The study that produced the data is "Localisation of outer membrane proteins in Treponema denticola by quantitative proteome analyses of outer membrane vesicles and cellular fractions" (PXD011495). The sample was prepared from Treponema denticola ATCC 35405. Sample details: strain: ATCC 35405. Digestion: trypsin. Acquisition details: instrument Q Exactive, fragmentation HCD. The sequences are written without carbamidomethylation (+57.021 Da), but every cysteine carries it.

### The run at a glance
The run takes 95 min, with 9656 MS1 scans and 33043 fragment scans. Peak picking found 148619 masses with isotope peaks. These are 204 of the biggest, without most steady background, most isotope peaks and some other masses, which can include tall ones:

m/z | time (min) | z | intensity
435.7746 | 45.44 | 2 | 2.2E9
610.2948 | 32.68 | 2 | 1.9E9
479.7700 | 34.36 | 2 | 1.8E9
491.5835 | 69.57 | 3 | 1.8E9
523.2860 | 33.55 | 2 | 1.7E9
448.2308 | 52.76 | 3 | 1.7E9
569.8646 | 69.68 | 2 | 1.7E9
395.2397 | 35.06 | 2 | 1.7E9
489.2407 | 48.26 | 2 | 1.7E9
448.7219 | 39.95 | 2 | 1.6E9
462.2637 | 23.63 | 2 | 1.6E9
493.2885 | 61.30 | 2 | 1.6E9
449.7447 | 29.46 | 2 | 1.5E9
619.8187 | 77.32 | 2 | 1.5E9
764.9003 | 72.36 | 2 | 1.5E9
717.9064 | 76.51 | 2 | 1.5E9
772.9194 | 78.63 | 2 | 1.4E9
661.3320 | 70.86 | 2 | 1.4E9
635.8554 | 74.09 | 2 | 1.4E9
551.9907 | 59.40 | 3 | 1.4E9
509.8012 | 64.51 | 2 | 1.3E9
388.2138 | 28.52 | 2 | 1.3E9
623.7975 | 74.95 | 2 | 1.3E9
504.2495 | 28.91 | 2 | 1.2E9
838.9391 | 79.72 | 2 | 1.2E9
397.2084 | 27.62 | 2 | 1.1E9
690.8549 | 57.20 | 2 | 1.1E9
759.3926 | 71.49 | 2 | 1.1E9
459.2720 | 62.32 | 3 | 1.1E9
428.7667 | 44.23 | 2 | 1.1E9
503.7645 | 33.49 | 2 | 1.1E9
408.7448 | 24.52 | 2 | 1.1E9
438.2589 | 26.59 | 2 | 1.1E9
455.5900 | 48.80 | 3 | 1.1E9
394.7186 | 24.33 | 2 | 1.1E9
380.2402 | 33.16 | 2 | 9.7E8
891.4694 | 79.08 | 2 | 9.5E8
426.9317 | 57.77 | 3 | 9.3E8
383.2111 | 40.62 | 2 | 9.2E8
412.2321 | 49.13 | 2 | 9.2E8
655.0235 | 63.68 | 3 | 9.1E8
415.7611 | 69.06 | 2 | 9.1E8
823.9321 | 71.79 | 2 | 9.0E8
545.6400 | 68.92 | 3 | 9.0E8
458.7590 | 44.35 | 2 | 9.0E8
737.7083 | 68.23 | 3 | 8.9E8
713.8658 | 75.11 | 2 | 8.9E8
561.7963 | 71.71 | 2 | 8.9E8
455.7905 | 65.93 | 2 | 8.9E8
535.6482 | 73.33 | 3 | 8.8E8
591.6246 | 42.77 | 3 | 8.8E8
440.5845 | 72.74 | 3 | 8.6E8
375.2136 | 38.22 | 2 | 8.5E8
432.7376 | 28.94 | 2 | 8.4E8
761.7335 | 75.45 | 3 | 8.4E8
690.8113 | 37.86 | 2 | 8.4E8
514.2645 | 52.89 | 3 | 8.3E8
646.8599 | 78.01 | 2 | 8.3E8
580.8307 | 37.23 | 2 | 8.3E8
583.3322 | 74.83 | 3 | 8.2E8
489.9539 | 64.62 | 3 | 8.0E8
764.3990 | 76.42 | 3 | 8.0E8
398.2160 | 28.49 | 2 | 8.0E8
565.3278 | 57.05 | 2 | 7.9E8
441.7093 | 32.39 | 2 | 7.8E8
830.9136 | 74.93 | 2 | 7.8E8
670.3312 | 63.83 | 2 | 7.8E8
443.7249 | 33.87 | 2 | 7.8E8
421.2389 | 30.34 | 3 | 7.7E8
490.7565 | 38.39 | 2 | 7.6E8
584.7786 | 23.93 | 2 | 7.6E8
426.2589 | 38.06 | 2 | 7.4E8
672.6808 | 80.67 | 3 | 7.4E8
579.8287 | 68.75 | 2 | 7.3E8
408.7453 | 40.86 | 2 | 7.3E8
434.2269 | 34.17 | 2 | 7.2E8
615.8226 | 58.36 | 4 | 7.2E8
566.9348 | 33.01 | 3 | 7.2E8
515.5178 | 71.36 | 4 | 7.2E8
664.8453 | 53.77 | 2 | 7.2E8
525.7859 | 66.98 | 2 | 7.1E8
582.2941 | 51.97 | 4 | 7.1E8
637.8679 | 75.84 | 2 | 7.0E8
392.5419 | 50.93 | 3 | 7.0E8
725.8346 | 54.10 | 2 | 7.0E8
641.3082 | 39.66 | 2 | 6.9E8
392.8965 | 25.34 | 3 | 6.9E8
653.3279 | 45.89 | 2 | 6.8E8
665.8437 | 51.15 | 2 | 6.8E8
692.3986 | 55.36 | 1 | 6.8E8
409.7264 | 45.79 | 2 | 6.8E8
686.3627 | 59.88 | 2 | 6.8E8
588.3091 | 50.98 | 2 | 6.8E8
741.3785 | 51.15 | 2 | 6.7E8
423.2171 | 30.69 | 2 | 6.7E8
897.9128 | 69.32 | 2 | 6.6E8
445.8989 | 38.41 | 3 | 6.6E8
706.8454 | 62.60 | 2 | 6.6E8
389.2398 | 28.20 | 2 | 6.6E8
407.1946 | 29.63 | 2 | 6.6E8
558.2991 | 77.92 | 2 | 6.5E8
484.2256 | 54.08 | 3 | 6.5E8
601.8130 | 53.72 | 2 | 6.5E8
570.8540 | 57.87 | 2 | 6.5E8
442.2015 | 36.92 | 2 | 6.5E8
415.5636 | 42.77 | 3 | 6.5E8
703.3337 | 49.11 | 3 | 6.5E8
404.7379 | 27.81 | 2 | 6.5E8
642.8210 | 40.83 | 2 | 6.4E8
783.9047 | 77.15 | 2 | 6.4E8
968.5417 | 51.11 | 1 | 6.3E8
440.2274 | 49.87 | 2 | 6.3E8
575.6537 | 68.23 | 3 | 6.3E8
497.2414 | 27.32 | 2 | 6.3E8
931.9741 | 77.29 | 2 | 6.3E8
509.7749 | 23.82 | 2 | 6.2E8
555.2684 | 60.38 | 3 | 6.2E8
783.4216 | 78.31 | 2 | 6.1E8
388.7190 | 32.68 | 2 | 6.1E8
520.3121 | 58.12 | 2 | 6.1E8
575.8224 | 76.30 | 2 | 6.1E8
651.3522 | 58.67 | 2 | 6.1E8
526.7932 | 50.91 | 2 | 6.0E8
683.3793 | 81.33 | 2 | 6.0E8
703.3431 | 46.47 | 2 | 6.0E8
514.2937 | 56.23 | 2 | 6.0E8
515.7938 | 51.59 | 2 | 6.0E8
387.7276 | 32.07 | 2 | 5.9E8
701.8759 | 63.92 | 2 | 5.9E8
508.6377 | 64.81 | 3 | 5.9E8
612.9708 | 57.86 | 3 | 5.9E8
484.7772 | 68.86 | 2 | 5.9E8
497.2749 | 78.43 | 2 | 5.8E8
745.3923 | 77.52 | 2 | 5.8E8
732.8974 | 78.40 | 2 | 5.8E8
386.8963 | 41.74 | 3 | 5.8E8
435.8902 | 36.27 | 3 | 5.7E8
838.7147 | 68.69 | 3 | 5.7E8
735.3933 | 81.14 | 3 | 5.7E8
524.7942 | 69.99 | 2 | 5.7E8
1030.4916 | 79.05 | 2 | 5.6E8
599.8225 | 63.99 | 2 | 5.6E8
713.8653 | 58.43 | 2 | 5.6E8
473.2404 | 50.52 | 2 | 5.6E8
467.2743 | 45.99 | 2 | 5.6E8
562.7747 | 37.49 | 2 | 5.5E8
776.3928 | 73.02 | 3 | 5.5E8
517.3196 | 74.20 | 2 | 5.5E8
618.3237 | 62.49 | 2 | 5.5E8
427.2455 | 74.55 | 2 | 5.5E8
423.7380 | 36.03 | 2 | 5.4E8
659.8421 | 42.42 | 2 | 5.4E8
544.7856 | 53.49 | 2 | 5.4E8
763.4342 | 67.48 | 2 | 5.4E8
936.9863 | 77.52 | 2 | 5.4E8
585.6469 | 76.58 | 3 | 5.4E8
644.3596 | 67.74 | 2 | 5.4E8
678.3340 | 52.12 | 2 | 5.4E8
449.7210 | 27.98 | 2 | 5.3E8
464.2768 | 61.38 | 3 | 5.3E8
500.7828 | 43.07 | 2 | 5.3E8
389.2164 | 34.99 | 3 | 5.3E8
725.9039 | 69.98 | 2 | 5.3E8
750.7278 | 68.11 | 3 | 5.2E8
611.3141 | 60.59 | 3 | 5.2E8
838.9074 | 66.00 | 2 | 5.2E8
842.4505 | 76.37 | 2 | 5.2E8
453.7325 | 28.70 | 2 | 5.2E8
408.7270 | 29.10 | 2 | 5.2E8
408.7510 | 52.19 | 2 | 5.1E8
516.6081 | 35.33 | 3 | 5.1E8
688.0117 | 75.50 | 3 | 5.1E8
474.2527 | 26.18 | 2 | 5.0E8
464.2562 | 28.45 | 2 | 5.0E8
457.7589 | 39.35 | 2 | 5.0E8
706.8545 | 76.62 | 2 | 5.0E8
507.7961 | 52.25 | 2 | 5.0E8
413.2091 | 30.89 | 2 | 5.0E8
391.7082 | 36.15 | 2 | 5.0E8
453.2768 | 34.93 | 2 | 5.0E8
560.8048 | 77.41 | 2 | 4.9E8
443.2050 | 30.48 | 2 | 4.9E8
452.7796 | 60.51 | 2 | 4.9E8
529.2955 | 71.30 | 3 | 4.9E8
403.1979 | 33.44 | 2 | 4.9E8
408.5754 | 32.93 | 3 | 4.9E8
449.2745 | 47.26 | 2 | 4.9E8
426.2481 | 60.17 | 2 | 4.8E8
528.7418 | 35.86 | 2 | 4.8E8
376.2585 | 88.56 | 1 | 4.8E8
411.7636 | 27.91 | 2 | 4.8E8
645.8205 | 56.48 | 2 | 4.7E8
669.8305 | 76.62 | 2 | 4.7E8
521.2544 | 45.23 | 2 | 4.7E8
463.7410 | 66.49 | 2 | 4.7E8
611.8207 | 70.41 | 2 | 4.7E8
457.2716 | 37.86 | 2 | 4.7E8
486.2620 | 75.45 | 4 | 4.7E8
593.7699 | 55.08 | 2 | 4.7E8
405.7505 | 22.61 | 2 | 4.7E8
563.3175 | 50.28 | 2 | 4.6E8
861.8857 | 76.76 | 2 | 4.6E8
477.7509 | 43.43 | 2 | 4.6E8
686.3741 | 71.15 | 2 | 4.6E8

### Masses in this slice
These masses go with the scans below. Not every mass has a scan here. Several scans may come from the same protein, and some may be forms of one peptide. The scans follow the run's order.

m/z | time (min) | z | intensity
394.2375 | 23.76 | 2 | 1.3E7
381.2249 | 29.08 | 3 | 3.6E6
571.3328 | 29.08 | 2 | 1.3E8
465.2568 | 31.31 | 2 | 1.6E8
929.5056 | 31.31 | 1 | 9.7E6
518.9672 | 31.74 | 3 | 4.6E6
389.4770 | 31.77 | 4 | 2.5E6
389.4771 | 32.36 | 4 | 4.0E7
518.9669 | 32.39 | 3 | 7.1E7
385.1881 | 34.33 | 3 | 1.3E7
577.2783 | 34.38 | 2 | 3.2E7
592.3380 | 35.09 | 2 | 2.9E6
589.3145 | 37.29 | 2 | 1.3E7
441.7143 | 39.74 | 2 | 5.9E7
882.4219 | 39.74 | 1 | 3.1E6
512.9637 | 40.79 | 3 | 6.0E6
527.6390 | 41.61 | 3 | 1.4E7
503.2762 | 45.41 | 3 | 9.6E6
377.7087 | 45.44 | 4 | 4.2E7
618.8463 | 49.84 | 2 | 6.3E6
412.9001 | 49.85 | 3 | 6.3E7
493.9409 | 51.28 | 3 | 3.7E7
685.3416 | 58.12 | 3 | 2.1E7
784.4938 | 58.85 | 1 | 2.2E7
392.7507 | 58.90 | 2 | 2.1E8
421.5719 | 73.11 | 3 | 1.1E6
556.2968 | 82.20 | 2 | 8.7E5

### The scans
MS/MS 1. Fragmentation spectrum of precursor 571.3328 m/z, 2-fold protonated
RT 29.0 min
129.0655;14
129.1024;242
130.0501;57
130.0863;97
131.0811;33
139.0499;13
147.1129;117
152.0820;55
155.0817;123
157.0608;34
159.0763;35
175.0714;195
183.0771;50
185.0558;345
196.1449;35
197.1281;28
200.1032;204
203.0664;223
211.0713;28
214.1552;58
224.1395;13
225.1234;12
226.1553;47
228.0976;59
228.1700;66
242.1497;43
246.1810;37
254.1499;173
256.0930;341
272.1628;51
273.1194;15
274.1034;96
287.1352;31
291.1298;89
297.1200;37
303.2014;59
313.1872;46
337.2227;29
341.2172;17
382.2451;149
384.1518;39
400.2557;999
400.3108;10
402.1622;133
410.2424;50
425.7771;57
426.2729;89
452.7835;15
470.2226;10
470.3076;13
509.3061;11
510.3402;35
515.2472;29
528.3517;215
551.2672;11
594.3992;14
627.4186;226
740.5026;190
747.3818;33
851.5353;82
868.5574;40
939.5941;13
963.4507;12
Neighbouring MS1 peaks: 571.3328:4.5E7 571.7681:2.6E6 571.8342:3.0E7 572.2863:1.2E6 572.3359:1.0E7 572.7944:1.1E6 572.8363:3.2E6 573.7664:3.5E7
Peptide matches:
- DSAQIVKPGVK (99%)
Protein: ABC transporter, periplasmic substrate-binding protein (TDE_0386, Q73QQ7)
Marked peaks: 147.1129 is y1, 246.1810 is y2, 303.2014 is y3, 400.2557 is y4, 528.3517 is y5, 627.4186 is y6, 740.5026 is y7, 868.5574 is y8, 939.5941 is y9, 470.3076 is y9++, 203.0664 is b2, 274.1034 is b3, 402.1622 is b4, 515.2472 is b5, 129.1024 is y1-H2O, 130.0863 is y1-NH3, 228.1700 is y2-H2O, 382.2451 is y4-H2O, 851.5353 is y8-NH3, 426.2729 is y8-NH3++, 185.0558 is b2-H2O, 256.0930 is b3-H2O, 384.1518 is b4-H2O, 175.0714 is a2, 131.0811 is int(SA-CO), 155.0817 is int(PG), 159.0763 is int(SA), 200.1032 is int(AQ), 214.1552 is int(QI-CO), 226.1553 is int(KP), 242.1497 is int(QI), 254.1499 is int(PGV), 287.1352 is int(SAQ), 313.1872 is int(AQI), 341.2172 is int(QIV)

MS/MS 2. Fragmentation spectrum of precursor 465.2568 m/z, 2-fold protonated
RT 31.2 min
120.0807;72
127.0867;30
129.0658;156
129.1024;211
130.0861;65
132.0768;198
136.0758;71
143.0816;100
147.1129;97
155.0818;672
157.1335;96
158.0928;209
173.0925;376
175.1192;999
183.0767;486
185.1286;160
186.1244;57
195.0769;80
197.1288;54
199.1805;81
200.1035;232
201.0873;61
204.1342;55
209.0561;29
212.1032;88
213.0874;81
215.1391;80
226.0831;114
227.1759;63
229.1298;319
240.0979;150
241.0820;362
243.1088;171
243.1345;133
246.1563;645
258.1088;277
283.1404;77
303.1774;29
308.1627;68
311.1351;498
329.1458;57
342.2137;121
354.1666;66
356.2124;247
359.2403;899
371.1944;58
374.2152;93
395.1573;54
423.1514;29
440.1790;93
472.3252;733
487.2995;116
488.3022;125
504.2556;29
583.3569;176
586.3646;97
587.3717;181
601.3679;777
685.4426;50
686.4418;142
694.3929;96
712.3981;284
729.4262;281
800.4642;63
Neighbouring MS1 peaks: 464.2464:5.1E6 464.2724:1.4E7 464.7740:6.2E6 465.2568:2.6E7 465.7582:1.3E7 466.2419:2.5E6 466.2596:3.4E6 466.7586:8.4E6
Peptide matches:
- EAQEIIAR (99%)
Protein: ABC transporter, periplasmic substrate-binding protein (TDE_0386, Q73QQ7)
Marked peaks: 175.1192 is y1, 246.1563 is y2, 359.2403 is y3, 472.3252 is y4, 601.3679 is y5, 729.4262 is y6, 800.4642 is y7, 201.0873 is b2, 329.1458 is b3, 158.0928 is y1-NH3, 229.1298 is y2-NH3, 342.2137 is y3-NH3, 583.3569 is y5-H2O, 712.3981 is y6-NH3, 356.2124 is y6-H2O++, 183.0767 is b2-H2O, 311.1351 is b3-H2O, 440.1790 is b4-H2O, 173.0925 is a2, 157.1335 is int(IA-CO), 185.1286 is int(IA), 199.1805 is int(II-CO), 200.1035 is int(AQ), 215.1391 is int(EI-CO), 227.1759 is int(II), 240.0979 is int(QE-H2O), 243.1345 is int(EI), 258.1088 is int(QE), 371.1944 is int(QEI)

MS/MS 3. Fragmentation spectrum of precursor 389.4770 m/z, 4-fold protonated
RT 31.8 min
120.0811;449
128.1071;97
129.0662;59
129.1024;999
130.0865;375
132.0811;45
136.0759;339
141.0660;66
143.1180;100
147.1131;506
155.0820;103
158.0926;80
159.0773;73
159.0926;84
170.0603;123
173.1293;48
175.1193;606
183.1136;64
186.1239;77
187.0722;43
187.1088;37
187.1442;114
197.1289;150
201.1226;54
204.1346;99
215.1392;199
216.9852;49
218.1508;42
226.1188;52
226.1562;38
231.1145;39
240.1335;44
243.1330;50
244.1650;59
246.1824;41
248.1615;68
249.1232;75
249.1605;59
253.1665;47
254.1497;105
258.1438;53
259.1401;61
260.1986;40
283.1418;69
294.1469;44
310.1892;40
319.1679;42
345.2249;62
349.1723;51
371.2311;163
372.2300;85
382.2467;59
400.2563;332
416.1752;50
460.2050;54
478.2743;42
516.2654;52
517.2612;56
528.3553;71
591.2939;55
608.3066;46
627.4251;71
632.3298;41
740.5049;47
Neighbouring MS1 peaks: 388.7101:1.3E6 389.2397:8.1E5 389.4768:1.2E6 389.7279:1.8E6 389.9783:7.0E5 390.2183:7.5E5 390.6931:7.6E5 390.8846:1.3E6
Compared with scan 1, this peptide measures about 413.23 Da heavier. Shared peaks include that scan's y1, y2, y4, y5, y6 and y7.
Peptide matches:
- LDGKDSAQIVKPGVK (90%)
Protein: ABC transporter, periplasmic substrate-binding protein (TDE_0386, Q73QQ7)
Marked peaks: 147.1131 is y1, 246.1824 is y2, 400.2563 is y4, 528.3553 is y5, 627.4251 is y6, 740.5049 is y7, 129.1024 is y1-H2O, 130.0865 is y1-NH3, 382.2467 is y4-H2O, 201.1226 is a2, 258.1438 is a3, 254.1497 is int(PGV)

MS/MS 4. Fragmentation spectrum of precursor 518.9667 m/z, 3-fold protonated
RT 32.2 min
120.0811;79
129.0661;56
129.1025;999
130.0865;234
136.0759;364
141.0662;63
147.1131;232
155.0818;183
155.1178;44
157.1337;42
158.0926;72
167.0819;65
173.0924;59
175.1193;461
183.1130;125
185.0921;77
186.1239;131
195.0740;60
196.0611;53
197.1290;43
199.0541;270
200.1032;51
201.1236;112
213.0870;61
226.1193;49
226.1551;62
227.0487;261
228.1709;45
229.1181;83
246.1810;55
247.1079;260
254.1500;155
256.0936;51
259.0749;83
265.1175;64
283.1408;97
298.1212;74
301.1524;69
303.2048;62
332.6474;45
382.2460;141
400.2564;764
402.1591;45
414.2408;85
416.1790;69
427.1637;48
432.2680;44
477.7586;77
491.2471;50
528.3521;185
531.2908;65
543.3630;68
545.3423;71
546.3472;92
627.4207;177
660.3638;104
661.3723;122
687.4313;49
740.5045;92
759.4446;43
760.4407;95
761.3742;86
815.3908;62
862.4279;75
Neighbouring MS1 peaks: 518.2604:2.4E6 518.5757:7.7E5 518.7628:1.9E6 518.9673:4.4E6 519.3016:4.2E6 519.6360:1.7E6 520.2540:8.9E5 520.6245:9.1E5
The same neutral mass as scan 3, in a different charge state and at about the same time. Shared peaks include that scan's y1, y2, y4, y5, y6 and y7.
Peptide matches:
- LDGKDSAQIVKPGVK (99%)
Protein: ABC transporter, periplasmic substrate-binding protein (TDE_0386, Q73QQ7)
Marked peaks: 147.1131 is y1, 246.1810 is y2, 303.2048 is y3, 400.2564 is y4, 528.3521 is y5, 627.4207 is y6, 740.5045 is y7, 229.1181 is b2, 815.3908 is b8, 129.1025 is y1-H2O, 130.0865 is y1-NH3, 228.1709 is y2-H2O, 382.2460 is y4-H2O, 201.1236 is a2, 254.1500 is int(PGV), 301.1524 is int(DGK), 416.1790 is int(DGKD)

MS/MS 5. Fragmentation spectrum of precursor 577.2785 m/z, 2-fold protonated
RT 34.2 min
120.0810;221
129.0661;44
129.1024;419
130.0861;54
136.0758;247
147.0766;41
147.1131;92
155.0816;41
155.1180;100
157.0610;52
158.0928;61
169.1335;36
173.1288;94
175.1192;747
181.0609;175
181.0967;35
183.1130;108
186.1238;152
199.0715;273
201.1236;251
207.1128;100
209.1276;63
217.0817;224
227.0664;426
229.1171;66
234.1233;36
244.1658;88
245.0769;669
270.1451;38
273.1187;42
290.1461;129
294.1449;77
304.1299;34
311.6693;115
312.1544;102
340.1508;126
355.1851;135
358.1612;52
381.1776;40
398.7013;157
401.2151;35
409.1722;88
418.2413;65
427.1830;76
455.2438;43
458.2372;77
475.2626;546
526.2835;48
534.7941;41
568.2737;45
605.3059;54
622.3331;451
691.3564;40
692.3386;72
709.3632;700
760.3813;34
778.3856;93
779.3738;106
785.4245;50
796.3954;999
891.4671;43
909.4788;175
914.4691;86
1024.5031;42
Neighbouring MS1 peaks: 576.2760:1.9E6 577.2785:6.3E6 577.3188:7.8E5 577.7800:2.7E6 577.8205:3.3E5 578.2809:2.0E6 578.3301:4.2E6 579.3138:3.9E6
Peptide matches:
- EDLSSFGKDR (99%)
Protein: ABC transporter, periplasmic substrate-binding protein (TDE_0386, Q73QQ7)
Marked peaks: 175.1192 is y1, 290.1461 is y2, 418.2413 is y3, 475.2626 is y4, 622.3331 is y5, 311.6693 is y5++, 709.3632 is y6, 355.1851 is y6++, 796.3954 is y7, 398.7013 is y7++, 909.4788 is y8, 455.2438 is y8++, 1024.5031 is y9, 245.0769 is b2, 358.1612 is b3, 158.0928 is y1-NH3, 273.1187 is y2-NH3, 401.2151 is y3-NH3, 458.2372 is y4-NH3, 605.3059 is y5-NH3, 691.3564 is y6-H2O, 692.3386 is y6-NH3, 778.3856 is y7-H2O, 779.3738 is y7-NH3, 891.4671 is y8-H2O, 227.0664 is b2-H2O, 340.1508 is b3-H2O, 427.1830 is b4-H2O, 217.0817 is a2, 568.2737 is precursor-H2O++, 173.1288 is int(LS-CO), 183.1130 is int(LS-H2O), 186.1238 is int(GK), 201.1236 is int(LS), 229.1171 is int(DL), 120.0810 is imm F

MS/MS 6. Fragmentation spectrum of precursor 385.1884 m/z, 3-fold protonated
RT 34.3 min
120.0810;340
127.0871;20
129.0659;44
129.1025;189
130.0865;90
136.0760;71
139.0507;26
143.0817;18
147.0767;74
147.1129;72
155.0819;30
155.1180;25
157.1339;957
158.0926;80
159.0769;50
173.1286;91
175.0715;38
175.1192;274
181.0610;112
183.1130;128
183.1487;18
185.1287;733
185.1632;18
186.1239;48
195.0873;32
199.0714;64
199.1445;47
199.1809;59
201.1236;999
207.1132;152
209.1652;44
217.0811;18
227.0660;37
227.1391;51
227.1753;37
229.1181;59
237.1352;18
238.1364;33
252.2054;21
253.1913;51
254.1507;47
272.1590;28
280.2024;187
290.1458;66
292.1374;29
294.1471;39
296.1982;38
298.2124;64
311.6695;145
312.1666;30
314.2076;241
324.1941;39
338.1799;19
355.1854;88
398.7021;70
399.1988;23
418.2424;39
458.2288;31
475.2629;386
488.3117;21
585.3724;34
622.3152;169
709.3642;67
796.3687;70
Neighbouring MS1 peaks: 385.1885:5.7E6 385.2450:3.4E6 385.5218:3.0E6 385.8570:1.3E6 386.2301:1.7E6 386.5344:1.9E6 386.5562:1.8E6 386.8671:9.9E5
The same neutral mass as scan 5, at another charge and at about the same time. The peaks in common include scan 5's y1, y2, y3, y4, y5++, y6, y6++ and y7++.
Peptide matches:
- EDLSSFGKDR (99%)
Protein: ABC transporter, periplasmic substrate-binding protein (TDE_0386, Q73QQ7)
Marked peaks: 175.1192 is y1, 290.1458 is y2, 418.2424 is y3, 475.2629 is y4, 238.1364 is y4++, 311.6695 is y5++, 709.3642 is y6, 355.1854 is y6++, 398.7021 is y7++, 158.0926 is y1-NH3, 227.0660 is b2-H2O, 217.0811 is a2, 120.0810 is imm F

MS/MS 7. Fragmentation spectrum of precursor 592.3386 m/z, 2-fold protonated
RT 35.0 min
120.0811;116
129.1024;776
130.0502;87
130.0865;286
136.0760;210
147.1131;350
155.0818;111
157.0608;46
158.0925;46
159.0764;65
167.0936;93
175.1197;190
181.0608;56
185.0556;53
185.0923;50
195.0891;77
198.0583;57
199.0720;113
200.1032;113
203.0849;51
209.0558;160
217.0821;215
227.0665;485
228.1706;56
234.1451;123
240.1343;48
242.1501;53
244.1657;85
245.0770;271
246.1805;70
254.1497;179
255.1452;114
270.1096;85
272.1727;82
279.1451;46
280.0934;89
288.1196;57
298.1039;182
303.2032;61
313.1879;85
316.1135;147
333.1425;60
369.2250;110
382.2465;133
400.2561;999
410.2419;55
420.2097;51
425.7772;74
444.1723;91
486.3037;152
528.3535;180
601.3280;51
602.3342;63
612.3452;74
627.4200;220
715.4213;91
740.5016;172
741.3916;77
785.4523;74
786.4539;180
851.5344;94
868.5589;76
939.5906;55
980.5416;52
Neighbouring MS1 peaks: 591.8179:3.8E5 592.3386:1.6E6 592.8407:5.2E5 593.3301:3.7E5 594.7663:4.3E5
Compared with scan 1, the neutral mass is about 42.01 Da heavier. The peaks in common include scan 1's y2, y3, y4, y5, y6, y7, y8 and y9. Shifted by that mass: that scan's b2 to 245.0770, b3 to 316.1135, b4 to 444.1723.
Peptide matches:
- [+42.0106]-DSAQIVKPGVK (90%)
Protein: ABC transporter, periplasmic substrate-binding protein (TDE_0386, Q73QQ7)
Marked peaks: 147.1131 is y1, 246.1805 is y2, 303.2032 is y3, 400.2561 is y4, 528.3535 is y5, 627.4200 is y6, 740.5016 is y7, 868.5589 is y8, 939.5906 is y9, 245.0770 is b2, 316.1135 is b3, 444.1723 is b4, 129.1024 is y1-H2O, 130.0865 is y1-NH3, 228.1706 is y2-H2O, 382.2465 is y4-H2O, 851.5344 is y8-NH3, 227.0665 is b2-H2O, 298.1039 is b3-H2O, 130.0502 is a1, 217.0821 is a2, 288.1196 is a3, 155.0818 is int(PG), 159.0764 is int(SA), 200.1032 is int(AQ), 242.1501 is int(QI), 254.1497 is int(PGV), 313.1879 is int(AQI)

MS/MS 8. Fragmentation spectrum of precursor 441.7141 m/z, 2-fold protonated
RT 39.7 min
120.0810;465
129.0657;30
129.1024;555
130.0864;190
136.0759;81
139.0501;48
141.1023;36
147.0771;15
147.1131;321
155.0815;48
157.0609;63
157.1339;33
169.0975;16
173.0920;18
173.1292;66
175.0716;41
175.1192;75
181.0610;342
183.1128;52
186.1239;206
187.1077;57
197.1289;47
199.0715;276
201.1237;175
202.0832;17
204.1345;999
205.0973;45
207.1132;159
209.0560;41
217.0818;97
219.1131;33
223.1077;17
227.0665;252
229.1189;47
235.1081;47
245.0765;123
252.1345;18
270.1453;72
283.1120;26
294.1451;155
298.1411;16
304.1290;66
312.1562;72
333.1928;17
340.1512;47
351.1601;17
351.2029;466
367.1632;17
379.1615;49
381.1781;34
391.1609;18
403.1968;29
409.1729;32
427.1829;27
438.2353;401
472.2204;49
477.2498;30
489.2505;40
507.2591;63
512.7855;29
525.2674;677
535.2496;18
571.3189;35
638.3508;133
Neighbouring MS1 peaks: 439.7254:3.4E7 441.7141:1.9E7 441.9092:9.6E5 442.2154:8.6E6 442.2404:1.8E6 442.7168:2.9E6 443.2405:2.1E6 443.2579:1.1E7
Against scan 5, the neutral mass is about 271.13 Da lighter. Shared peaks include scan 5's b2. Moved by the same mass: scan 5's y3 to 147.1131 (y1 here), y4 to 204.1345 (y2 here), y5 to 351.2029 (y3 here), y6 to 438.2353 (y4 here), y7 to 525.2674 (y5 here).
Peptide matches:
- EDLSSFGK (99%)
Protein: ABC transporter, periplasmic substrate-binding protein (TDE_0386, Q73QQ7)
Marked peaks: 147.1131 is y1, 204.1345 is y2, 351.2029 is y3, 438.2353 is y4, 525.2674 is y5, 638.3508 is y6, 245.0765 is b2, 129.1024 is y1-H2O, 130.0864 is y1-NH3, 186.1239 is y2-H2O, 187.1077 is y2-NH3, 333.1928 is y3-H2O, 507.2591 is y5-H2O, 227.0665 is b2-H2O, 340.1512 is b3-H2O, 427.1829 is b4-H2O, 217.0818 is a2, 147.0771 is int(SS-CO), 157.0609 is int(SS-H2O), 173.1292 is int(LS-CO), 175.0716 is int(SS), 183.1128 is int(LS-H2O), 201.1237 is int(LS), 205.0973 is int(FG), 207.1132 is int(SF-CO), 229.1189 is int(DL), 235.1081 is int(SF), 379.1615 is int(SSFG), 120.0810 is imm F

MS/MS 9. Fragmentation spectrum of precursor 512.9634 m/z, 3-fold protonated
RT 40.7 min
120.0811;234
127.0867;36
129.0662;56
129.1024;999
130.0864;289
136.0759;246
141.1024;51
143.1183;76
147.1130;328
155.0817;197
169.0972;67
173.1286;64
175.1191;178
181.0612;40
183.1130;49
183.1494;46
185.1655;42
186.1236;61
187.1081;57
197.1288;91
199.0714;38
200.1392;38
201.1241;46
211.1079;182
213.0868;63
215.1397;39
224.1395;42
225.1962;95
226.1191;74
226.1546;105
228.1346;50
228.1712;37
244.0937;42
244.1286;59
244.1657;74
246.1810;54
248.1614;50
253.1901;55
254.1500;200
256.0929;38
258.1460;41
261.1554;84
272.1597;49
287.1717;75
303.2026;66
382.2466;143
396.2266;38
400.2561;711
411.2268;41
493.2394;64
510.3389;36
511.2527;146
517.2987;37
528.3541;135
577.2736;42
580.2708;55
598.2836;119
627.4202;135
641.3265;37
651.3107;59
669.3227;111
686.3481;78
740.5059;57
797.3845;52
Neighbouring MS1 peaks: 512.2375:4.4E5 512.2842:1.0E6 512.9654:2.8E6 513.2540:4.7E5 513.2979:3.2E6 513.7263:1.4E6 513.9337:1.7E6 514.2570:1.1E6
Relative to scan 4, this peptide measures about 18.01 Da lighter. Shared peaks include that scan's y1, y2, y3, y4, y5, y6 and y7. Shifted by that mass: scan 4's b2 to 211.1079, b8 to 797.3845.
Peptide matches:
- LD[-18.0106]GKDSAQIVKPGVK (85%)
Protein: ABC transporter, periplasmic substrate-binding protein (TDE_0386, Q73QQ7)
Marked peaks: 147.1130 is y1, 246.1810 is y2, 303.2026 is y3, 400.2561 is y4, 528.3541 is y5, 627.4202 is y6, 740.5059 is y7, 211.1079 is b2, 396.2266 is b4, 511.2527 is b5, 598.2836 is b6, 669.3227 is b7, 797.3845 is b8, 129.1024 is y1-H2O, 130.0864 is y1-NH3, 228.1712 is y2-H2O, 382.2466 is y4-H2O, 493.2394 is b5-H2O, 580.2708 is b6-H2O, 651.3107 is b7-H2O, 183.1130 is a2, 641.3265 is a7, 254.1500 is int(PGV)

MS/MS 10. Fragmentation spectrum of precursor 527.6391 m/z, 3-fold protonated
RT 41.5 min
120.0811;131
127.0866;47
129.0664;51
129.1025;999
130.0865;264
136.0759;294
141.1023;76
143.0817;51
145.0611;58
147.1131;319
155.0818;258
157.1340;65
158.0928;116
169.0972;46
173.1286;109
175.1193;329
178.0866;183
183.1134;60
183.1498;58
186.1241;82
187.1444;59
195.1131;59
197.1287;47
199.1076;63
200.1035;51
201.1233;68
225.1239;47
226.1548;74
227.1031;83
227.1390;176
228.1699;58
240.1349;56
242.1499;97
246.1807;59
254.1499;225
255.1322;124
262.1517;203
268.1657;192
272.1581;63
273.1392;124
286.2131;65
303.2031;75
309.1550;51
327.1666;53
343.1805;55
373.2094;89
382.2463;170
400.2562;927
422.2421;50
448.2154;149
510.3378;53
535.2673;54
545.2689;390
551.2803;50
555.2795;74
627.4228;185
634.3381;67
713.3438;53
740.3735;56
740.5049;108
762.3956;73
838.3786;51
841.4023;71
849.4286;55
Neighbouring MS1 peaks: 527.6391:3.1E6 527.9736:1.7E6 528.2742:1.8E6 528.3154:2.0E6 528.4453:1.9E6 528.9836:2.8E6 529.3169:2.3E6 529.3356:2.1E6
Relative to scan 3, this peptide measures about 26.02 Da heavier. Recurring here: that scan's y1, y2, y4, y6 and y7.
Peptide matches:
- [+26.0157]-LDGKDSAQIVKPGVK (85%)
Protein: ABC transporter, periplasmic substrate-binding protein (TDE_0386, Q73QQ7)
Marked peaks: 147.1131 is y1, 246.1807 is y2, 303.2031 is y3, 400.2562 is y4, 627.4228 is y6, 740.5049 is y7, 255.1322 is b2, 555.2795 is b5, 713.3438 is b7, 841.4023 is b8, 129.1025 is y1-H2O, 130.0865 is y1-NH3, 228.1699 is y2-H2O, 382.2463 is y4-H2O, 422.2421 is b4-H2O, 227.1390 is a2, 254.1499 is int(PGV)

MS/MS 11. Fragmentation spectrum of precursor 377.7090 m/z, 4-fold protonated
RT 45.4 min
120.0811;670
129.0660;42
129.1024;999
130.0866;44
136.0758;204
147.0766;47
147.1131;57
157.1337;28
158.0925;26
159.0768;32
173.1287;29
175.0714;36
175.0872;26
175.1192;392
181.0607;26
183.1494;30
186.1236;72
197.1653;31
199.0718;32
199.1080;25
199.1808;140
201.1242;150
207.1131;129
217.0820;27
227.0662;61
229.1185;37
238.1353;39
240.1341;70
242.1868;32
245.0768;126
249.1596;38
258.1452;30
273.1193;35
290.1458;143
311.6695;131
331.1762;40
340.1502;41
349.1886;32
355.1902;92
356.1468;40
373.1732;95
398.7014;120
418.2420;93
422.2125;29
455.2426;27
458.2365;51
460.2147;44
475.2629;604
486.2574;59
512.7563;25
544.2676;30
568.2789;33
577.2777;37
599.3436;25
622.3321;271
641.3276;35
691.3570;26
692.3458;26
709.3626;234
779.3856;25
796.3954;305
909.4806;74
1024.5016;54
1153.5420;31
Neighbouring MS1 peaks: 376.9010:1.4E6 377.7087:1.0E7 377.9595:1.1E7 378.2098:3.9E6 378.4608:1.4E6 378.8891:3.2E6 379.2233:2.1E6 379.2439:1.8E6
Relative to scan 6, the neutral mass is about 354.26 Da heavier. The peaks in common include scan 6's y1, y2, y3, y4, y4++, y5++, y6 and y7++.
Peptide matches:
- LIKEDLSSFGKDR (99%)
Protein: ABC transporter, periplasmic substrate-binding protein (TDE_0386, Q73QQ7)
Marked peaks: 175.1192 is y1, 290.1458 is y2, 418.2420 is y3, 475.2629 is y4, 238.1353 is y4++, 622.3321 is y5, 311.6695 is y5++, 709.3626 is y6, 796.3954 is y7, 398.7014 is y7++, 909.4806 is y8, 455.2426 is y8++, 1024.5016 is y9, 512.7563 is y9++, 1153.5420 is y10, 577.2777 is y10++, 641.3276 is y11++, 599.3436 is b5, 158.0925 is y1-NH3, 273.1193 is y2-NH3, 458.2365 is y4-NH3, 691.3570 is y6-H2O, 568.2789 is y10-H2O++, 199.1808 is a2, 147.0766 is int(SS-CO), 173.1287 is int(LS-CO), 175.0714 is int(SS), 186.1236 is int(GK), 201.1242 is int(LS), 217.0820 is int(ED-CO), 227.0662 is int(ED-H2O), 229.1185 is int(DL), 240.1341 is int(KE-H2O), 242.1868 is int(IK), 245.0768 is int(ED), 258.1452 is int(KE), 373.1732 is int(KED), 486.2574 is int(IKED), 120.0811 is imm F

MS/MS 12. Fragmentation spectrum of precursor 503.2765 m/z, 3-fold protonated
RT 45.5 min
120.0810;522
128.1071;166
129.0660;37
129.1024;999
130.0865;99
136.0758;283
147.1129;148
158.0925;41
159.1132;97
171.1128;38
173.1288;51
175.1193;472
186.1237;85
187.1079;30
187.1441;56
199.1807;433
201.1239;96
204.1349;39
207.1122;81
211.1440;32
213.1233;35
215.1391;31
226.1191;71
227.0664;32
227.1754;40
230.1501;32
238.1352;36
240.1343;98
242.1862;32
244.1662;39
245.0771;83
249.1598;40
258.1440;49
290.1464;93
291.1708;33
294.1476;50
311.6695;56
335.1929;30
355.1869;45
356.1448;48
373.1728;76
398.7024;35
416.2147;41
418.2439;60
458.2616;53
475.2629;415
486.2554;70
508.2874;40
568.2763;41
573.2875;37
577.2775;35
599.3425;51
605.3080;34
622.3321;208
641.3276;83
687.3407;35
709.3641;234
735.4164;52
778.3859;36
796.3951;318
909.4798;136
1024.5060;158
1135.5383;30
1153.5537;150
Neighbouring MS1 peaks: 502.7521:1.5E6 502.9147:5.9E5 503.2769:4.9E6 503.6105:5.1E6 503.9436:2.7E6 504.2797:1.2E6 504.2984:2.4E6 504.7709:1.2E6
The same neutral mass as scan 11, in a different charge state and at about the same time. The peaks in common include that scan's y6, y7, y7++, y8, y9, y10, y10++ and y11++.
Peptide matches:
- LIKEDLSSFGKDR (99%)
Protein: ABC transporter, periplasmic substrate-binding protein (TDE_0386, Q73QQ7)
Marked peaks: 175.1193 is y1, 290.1464 is y2, 418.2439 is y3, 475.2629 is y4, 238.1352 is y4++, 622.3321 is y5, 311.6695 is y5++, 709.3641 is y6, 355.1869 is y6++, 796.3951 is y7, 398.7024 is y7++, 909.4798 is y8, 1024.5060 is y9, 1153.5537 is y10, 577.2775 is y10++, 641.3276 is y11++, 227.1754 is b2, 599.3425 is b5, 158.0925 is y1-NH3, 605.3080 is y5-NH3, 778.3859 is y7-H2O, 1135.5383 is y10-H2O, 568.2763 is y10-H2O++, 291.1708 is b5-H2O++, 199.1807 is a2, 173.1288 is int(LS-CO), 186.1237 is int(GK), 201.1239 is int(LS), 227.0664 is int(ED-H2O), 230.1501 is int(KE-CO), 240.1343 is int(KE-H2O), 242.1862 is int(IK), 245.0771 is int(ED), 258.1440 is int(KE), 373.1728 is int(KED), 486.2554 is int(IKED), 120.0810 is imm F

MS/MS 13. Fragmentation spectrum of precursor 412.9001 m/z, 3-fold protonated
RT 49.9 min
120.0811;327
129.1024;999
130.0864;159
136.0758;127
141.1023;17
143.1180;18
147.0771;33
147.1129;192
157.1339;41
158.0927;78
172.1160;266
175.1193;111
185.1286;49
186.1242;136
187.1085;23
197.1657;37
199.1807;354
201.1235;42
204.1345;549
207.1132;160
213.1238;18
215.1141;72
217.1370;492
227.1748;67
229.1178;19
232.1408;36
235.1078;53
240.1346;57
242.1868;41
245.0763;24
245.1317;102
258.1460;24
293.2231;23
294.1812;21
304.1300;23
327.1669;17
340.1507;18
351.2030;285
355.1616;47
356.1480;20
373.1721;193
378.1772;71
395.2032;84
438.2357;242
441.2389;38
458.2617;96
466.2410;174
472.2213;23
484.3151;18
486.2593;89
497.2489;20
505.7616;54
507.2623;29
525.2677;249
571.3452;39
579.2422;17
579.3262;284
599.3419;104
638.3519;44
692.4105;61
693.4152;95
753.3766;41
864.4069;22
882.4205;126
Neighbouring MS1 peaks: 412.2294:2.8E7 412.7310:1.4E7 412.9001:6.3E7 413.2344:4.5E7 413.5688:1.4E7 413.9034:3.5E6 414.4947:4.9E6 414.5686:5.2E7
Against scan 11, the neutral mass is about 271.13 Da lighter. Shared peaks include that scan's b5. Shifted by that mass: scan 11's y3 to 147.1129 (y1 here), y4 to 204.1345 (y2 here), y5 to 351.2030 (y3 here), y6 to 438.2357 (y4 here), y7 to 525.2677 (y5 here).
Peptide matches:
- LIKEDLSSFGK (99%)
Protein: ABC transporter, periplasmic substrate-binding protein (TDE_0386, Q73QQ7)
Marked peaks: 147.1129 is y1, 204.1345 is y2, 351.2030 is y3, 438.2357 is y4, 525.2677 is y5, 638.3519 is y6, 753.3766 is y7, 882.4205 is y8, 505.7616 is y9++, 227.1748 is b2, 484.3151 is b4, 599.3419 is b5, 129.1024 is y1-H2O, 130.0864 is y1-NH3, 186.1242 is y2-H2O, 187.1085 is y2-NH3, 864.4069 is y8-H2O, 497.2489 is y9-NH3++, 199.1807 is a2, 571.3452 is a5, 355.1616 is int(KED-H2O), 373.1721 is int(KED), 486.2593 is int(IKED), 120.0811 is imm F
Another precursor seems to contribute: MLLAYGR/2 at m/z 412.23, with 175.1193 is y1, 232.1408 is y2, 245.1317 is b2, 395.2032 is y3, 466.2410 is y4, 579.3262 is y5, 692.4105 is y6

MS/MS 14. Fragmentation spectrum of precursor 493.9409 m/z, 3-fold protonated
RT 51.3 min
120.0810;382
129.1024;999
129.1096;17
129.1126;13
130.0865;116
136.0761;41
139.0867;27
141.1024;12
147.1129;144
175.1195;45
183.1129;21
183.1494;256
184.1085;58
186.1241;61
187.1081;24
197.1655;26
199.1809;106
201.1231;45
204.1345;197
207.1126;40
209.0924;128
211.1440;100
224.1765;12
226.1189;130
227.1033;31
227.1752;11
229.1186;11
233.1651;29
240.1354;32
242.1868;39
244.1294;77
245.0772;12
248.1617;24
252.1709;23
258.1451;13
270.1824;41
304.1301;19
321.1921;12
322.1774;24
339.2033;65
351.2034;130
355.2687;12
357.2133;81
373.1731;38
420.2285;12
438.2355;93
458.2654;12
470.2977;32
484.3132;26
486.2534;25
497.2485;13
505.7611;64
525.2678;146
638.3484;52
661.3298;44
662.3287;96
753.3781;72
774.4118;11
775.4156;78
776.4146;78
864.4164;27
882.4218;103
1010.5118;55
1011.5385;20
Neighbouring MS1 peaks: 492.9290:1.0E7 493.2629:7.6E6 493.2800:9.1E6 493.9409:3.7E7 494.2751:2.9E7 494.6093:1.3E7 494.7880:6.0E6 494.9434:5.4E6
Compared with scan 13, the neutral mass is about 243.12 Da heavier. Shared peaks include scan 13's y2, y3, y4, y5, y6, y7, y8 and y9++. Moved by the same mass: that scan's b2 to 470.2977 (b4 here).
Peptide matches:
- DKLIKEDLSSFGK (99%)
Protein: ABC transporter, periplasmic substrate-binding protein (TDE_0386, Q73QQ7)
Marked peaks: 147.1129 is y1, 204.1345 is y2, 351.2034 is y3, 438.2355 is y4, 525.2678 is y5, 638.3484 is y6, 753.3781 is y7, 882.4218 is y8, 1010.5118 is y9, 505.7611 is y9++, 244.1294 is b2, 357.2133 is b3, 470.2977 is b4, 129.1024 is y1-H2O, 130.0865 is y1-NH3, 186.1241 is y2-H2O, 187.1081 is y2-NH3, 420.2285 is y4-H2O, 864.4164 is y8-H2O, 497.2485 is y9-NH3++, 226.1189 is b2-H2O, 227.1033 is b2-NH3, 339.2033 is b3-H2O, 183.1129 is int(LS-H2O), 199.1809 is int(LI-CO), 201.1231 is int(LS), 227.1752 is int(LI), 229.1186 is int(DL), 240.1354 is int(KE-H2O), 242.1868 is int(KL), 245.0772 is int(ED), 258.1451 is int(KE), 355.2687 is int(KLI), 373.1731 is int(KED), 484.3132 is int(LIKE), 486.2534 is int(IKED), 120.0810 is imm F

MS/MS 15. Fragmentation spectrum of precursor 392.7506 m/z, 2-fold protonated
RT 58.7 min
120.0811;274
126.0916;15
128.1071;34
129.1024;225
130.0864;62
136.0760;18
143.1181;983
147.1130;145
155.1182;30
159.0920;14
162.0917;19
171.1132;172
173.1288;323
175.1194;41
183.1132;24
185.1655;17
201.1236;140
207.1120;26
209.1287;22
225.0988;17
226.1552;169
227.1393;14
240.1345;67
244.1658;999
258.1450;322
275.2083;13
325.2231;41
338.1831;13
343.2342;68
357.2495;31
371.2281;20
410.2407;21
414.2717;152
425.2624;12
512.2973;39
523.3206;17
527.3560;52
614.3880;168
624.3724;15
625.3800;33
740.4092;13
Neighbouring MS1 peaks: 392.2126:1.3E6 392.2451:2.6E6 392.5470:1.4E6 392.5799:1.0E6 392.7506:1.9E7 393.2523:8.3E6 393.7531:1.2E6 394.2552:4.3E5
Peptide matches:
- GLSLGLPK (99%)
Protein: ABC transporter, periplasmic substrate-binding protein (TDE_0386, Q73QQ7)
Marked peaks: 147.1130 is y1, 244.1658 is y2, 357.2495 is y3, 414.2717 is y4, 527.3560 is y5, 614.3880 is y6, 171.1132 is b2, 258.1450 is b3, 371.2281 is b4, 129.1024 is y1-H2O, 130.0864 is y1-NH3, 226.1552 is y2-H2O, 227.1393 is y2-NH3, 240.1345 is b3-H2O, 410.2407 is b5-H2O, 523.3206 is b6-H2O, 143.1181 is a2, 343.2342 is a4
Another precursor seems to contribute: TVFSDISHLR/3 at m/z 392.21, with 175.1194 is y1, 201.1236 is b2, 425.2624 is y3, 512.2973 is y4, 625.3800 is y5, 740.4092 is y6

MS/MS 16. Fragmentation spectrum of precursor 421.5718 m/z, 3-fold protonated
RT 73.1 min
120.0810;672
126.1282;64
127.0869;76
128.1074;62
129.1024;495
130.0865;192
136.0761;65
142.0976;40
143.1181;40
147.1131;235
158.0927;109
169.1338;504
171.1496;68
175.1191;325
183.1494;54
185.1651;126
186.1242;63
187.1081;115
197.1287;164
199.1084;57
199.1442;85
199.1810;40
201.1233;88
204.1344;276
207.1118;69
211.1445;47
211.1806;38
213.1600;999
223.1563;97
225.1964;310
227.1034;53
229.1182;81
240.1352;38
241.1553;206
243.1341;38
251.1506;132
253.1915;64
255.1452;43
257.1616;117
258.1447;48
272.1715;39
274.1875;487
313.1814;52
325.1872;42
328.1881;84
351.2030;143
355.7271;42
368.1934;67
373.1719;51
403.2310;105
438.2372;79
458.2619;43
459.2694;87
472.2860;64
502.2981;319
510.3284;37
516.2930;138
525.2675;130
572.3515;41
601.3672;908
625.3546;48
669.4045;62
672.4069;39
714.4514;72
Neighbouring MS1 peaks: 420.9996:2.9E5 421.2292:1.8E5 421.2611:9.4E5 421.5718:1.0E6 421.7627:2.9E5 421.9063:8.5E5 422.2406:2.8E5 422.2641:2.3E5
Relative to scan 13, this peptide measures about 26.02 Da heavier. Recurring here: scan 13's y1, y2, y3, y4 and y5. Moved by the same mass: that scan's b2 to 253.1915, b4 to 510.3284, b5 to 625.3546.
Peptide matches:
- [+26.0157]-LIKEDLSSFGK (80%)
Protein: ABC transporter, periplasmic substrate-binding protein (TDE_0386, Q73QQ7), if the peptide is right
Marked peaks: 147.1131 is y1, 204.1344 is y2, 351.2030 is y3, 438.2372 is y4, 525.2675 is y5, 253.1915 is b2, 510.3284 is b4, 625.3546 is b5, 313.1814 is b5++, 129.1024 is y1-H2O, 130.0865 is y1-NH3, 186.1242 is y2-H2O, 187.1081 is y2-NH3, 225.1964 is a2, 373.1719 is int(KED), 120.0810 is imm F

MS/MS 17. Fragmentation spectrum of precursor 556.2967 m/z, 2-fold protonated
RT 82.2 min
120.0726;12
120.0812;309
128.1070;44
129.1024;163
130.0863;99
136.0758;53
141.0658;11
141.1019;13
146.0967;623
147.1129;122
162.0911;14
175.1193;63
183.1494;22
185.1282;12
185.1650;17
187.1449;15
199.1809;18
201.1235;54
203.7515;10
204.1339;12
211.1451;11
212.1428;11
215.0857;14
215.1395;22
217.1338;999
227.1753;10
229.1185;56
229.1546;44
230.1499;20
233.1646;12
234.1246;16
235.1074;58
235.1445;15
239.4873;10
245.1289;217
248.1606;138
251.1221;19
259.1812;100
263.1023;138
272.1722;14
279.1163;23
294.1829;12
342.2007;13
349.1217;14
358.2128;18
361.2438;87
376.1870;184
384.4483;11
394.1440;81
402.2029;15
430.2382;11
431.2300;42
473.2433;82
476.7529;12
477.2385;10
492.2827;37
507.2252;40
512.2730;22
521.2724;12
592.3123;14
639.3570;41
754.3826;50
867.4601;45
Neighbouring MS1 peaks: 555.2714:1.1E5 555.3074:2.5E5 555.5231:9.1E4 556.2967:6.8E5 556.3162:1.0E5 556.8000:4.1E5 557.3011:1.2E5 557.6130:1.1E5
Peptide matches:
- [+26.0157]-AFIDFMLTK (90%)
Protein: ABC transporter, periplasmic substrate-binding protein (TDE_0386, Q73QQ7)
Marked peaks: 147.1129 is y1, 248.1606 is y2, 361.2438 is y3, 492.2827 is y4, 639.3570 is y5, 754.3826 is y6, 867.4601 is y7, 245.1289 is b2, 358.2128 is b3, 473.2433 is b4, 129.1024 is y1-H2O, 130.0863 is y1-NH3, 230.1499 is y2-H2O, 217.1338 is a2, 187.1449 is int(LT-CO), 201.1235 is int(ID-CO), 215.1395 is int(LT), 229.1185 is int(ID), 235.1074 is int(DF-CO), 251.1221 is int(FM-CO), 263.1023 is int(DF), 279.1163 is int(FM), 376.1870 is int(FID), 394.1440 is int(DFM), 507.2252 is int(IDFM), 120.0812 is imm F

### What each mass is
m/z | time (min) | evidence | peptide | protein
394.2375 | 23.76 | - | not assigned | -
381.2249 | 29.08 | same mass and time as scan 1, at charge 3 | DSAQIVKPGVK | ABC transporter, periplasmic substrate-binding protein (Q73QQ7)
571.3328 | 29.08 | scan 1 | DSAQIVKPGVK | ABC transporter, periplasmic substrate-binding protein (Q73QQ7)
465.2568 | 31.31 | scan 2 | EAQEIIAR | ABC transporter, periplasmic substrate-binding protein (Q73QQ7)
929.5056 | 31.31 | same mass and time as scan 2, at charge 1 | EAQEIIAR | ABC transporter, periplasmic substrate-binding protein (Q73QQ7)
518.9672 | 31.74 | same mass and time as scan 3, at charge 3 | LDGKDSAQIVKPGVK | ABC transporter, periplasmic substrate-binding protein (Q73QQ7)
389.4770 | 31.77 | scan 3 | LDGKDSAQIVKPGVK | ABC transporter, periplasmic substrate-binding protein (Q73QQ7)
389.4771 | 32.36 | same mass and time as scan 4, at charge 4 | LDGKDSAQIVKPGVK | ABC transporter, periplasmic substrate-binding protein (Q73QQ7)
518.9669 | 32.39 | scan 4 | LDGKDSAQIVKPGVK | ABC transporter, periplasmic substrate-binding protein (Q73QQ7)
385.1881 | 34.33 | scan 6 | EDLSSFGKDR | ABC transporter, periplasmic substrate-binding protein (Q73QQ7)
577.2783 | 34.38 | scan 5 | EDLSSFGKDR | ABC transporter, periplasmic substrate-binding protein (Q73QQ7)
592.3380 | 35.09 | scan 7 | [+42.0106]-DSAQIVKPGVK | ABC transporter, periplasmic substrate-binding protein (Q73QQ7)
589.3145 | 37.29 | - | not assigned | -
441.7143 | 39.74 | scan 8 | EDLSSFGK | ABC transporter, periplasmic substrate-binding protein (Q73QQ7)
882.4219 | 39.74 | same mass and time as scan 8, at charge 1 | EDLSSFGK | ABC transporter, periplasmic substrate-binding protein (Q73QQ7)
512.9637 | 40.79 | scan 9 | LD[-18.0106]GKDSAQIVKPGVK | ABC transporter, periplasmic substrate-binding protein (Q73QQ7)
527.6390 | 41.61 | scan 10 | [+26.0157]-LDGKDSAQIVKPGVK | ABC transporter, periplasmic substrate-binding protein (Q73QQ7)
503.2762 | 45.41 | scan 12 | LIKEDLSSFGKDR | ABC transporter, periplasmic substrate-binding protein (Q73QQ7)
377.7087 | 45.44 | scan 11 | LIKEDLSSFGKDR | ABC transporter, periplasmic substrate-binding protein (Q73QQ7)
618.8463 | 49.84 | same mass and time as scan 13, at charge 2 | LIKEDLSSFGK | ABC transporter, periplasmic substrate-binding protein (Q73QQ7)
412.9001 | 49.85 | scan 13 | LIKEDLSSFGK | ABC transporter, periplasmic substrate-binding protein (Q73QQ7)
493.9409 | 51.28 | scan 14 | DKLIKEDLSSFGK | ABC transporter, periplasmic substrate-binding protein (Q73QQ7)
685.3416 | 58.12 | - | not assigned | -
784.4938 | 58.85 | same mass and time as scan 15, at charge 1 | GLSLGLPK | ABC transporter, periplasmic substrate-binding protein (Q73QQ7)
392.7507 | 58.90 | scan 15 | GLSLGLPK | ABC transporter, periplasmic substrate-binding protein (Q73QQ7)
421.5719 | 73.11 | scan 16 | [+26.0157]-LIKEDLSSFGK (uncertain) | ABC transporter, periplasmic substrate-binding protein (Q73QQ7), if the peptide is right
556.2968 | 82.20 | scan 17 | [+26.0157]-AFIDFMLTK | ABC transporter, periplasmic substrate-binding protein (Q73QQ7)

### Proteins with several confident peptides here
- Scans 1, 2, 3, 4, 5, 6, 7, 8, 9, 10, 11, 12, 13, 14, 15 and 17: 10 peptides of ABC transporter, periplasmic substrate-binding protein (TDE_0386, Q73QQ7). These scans cover residues 270-324 of its 338 residues. Scan 16 may belong here too.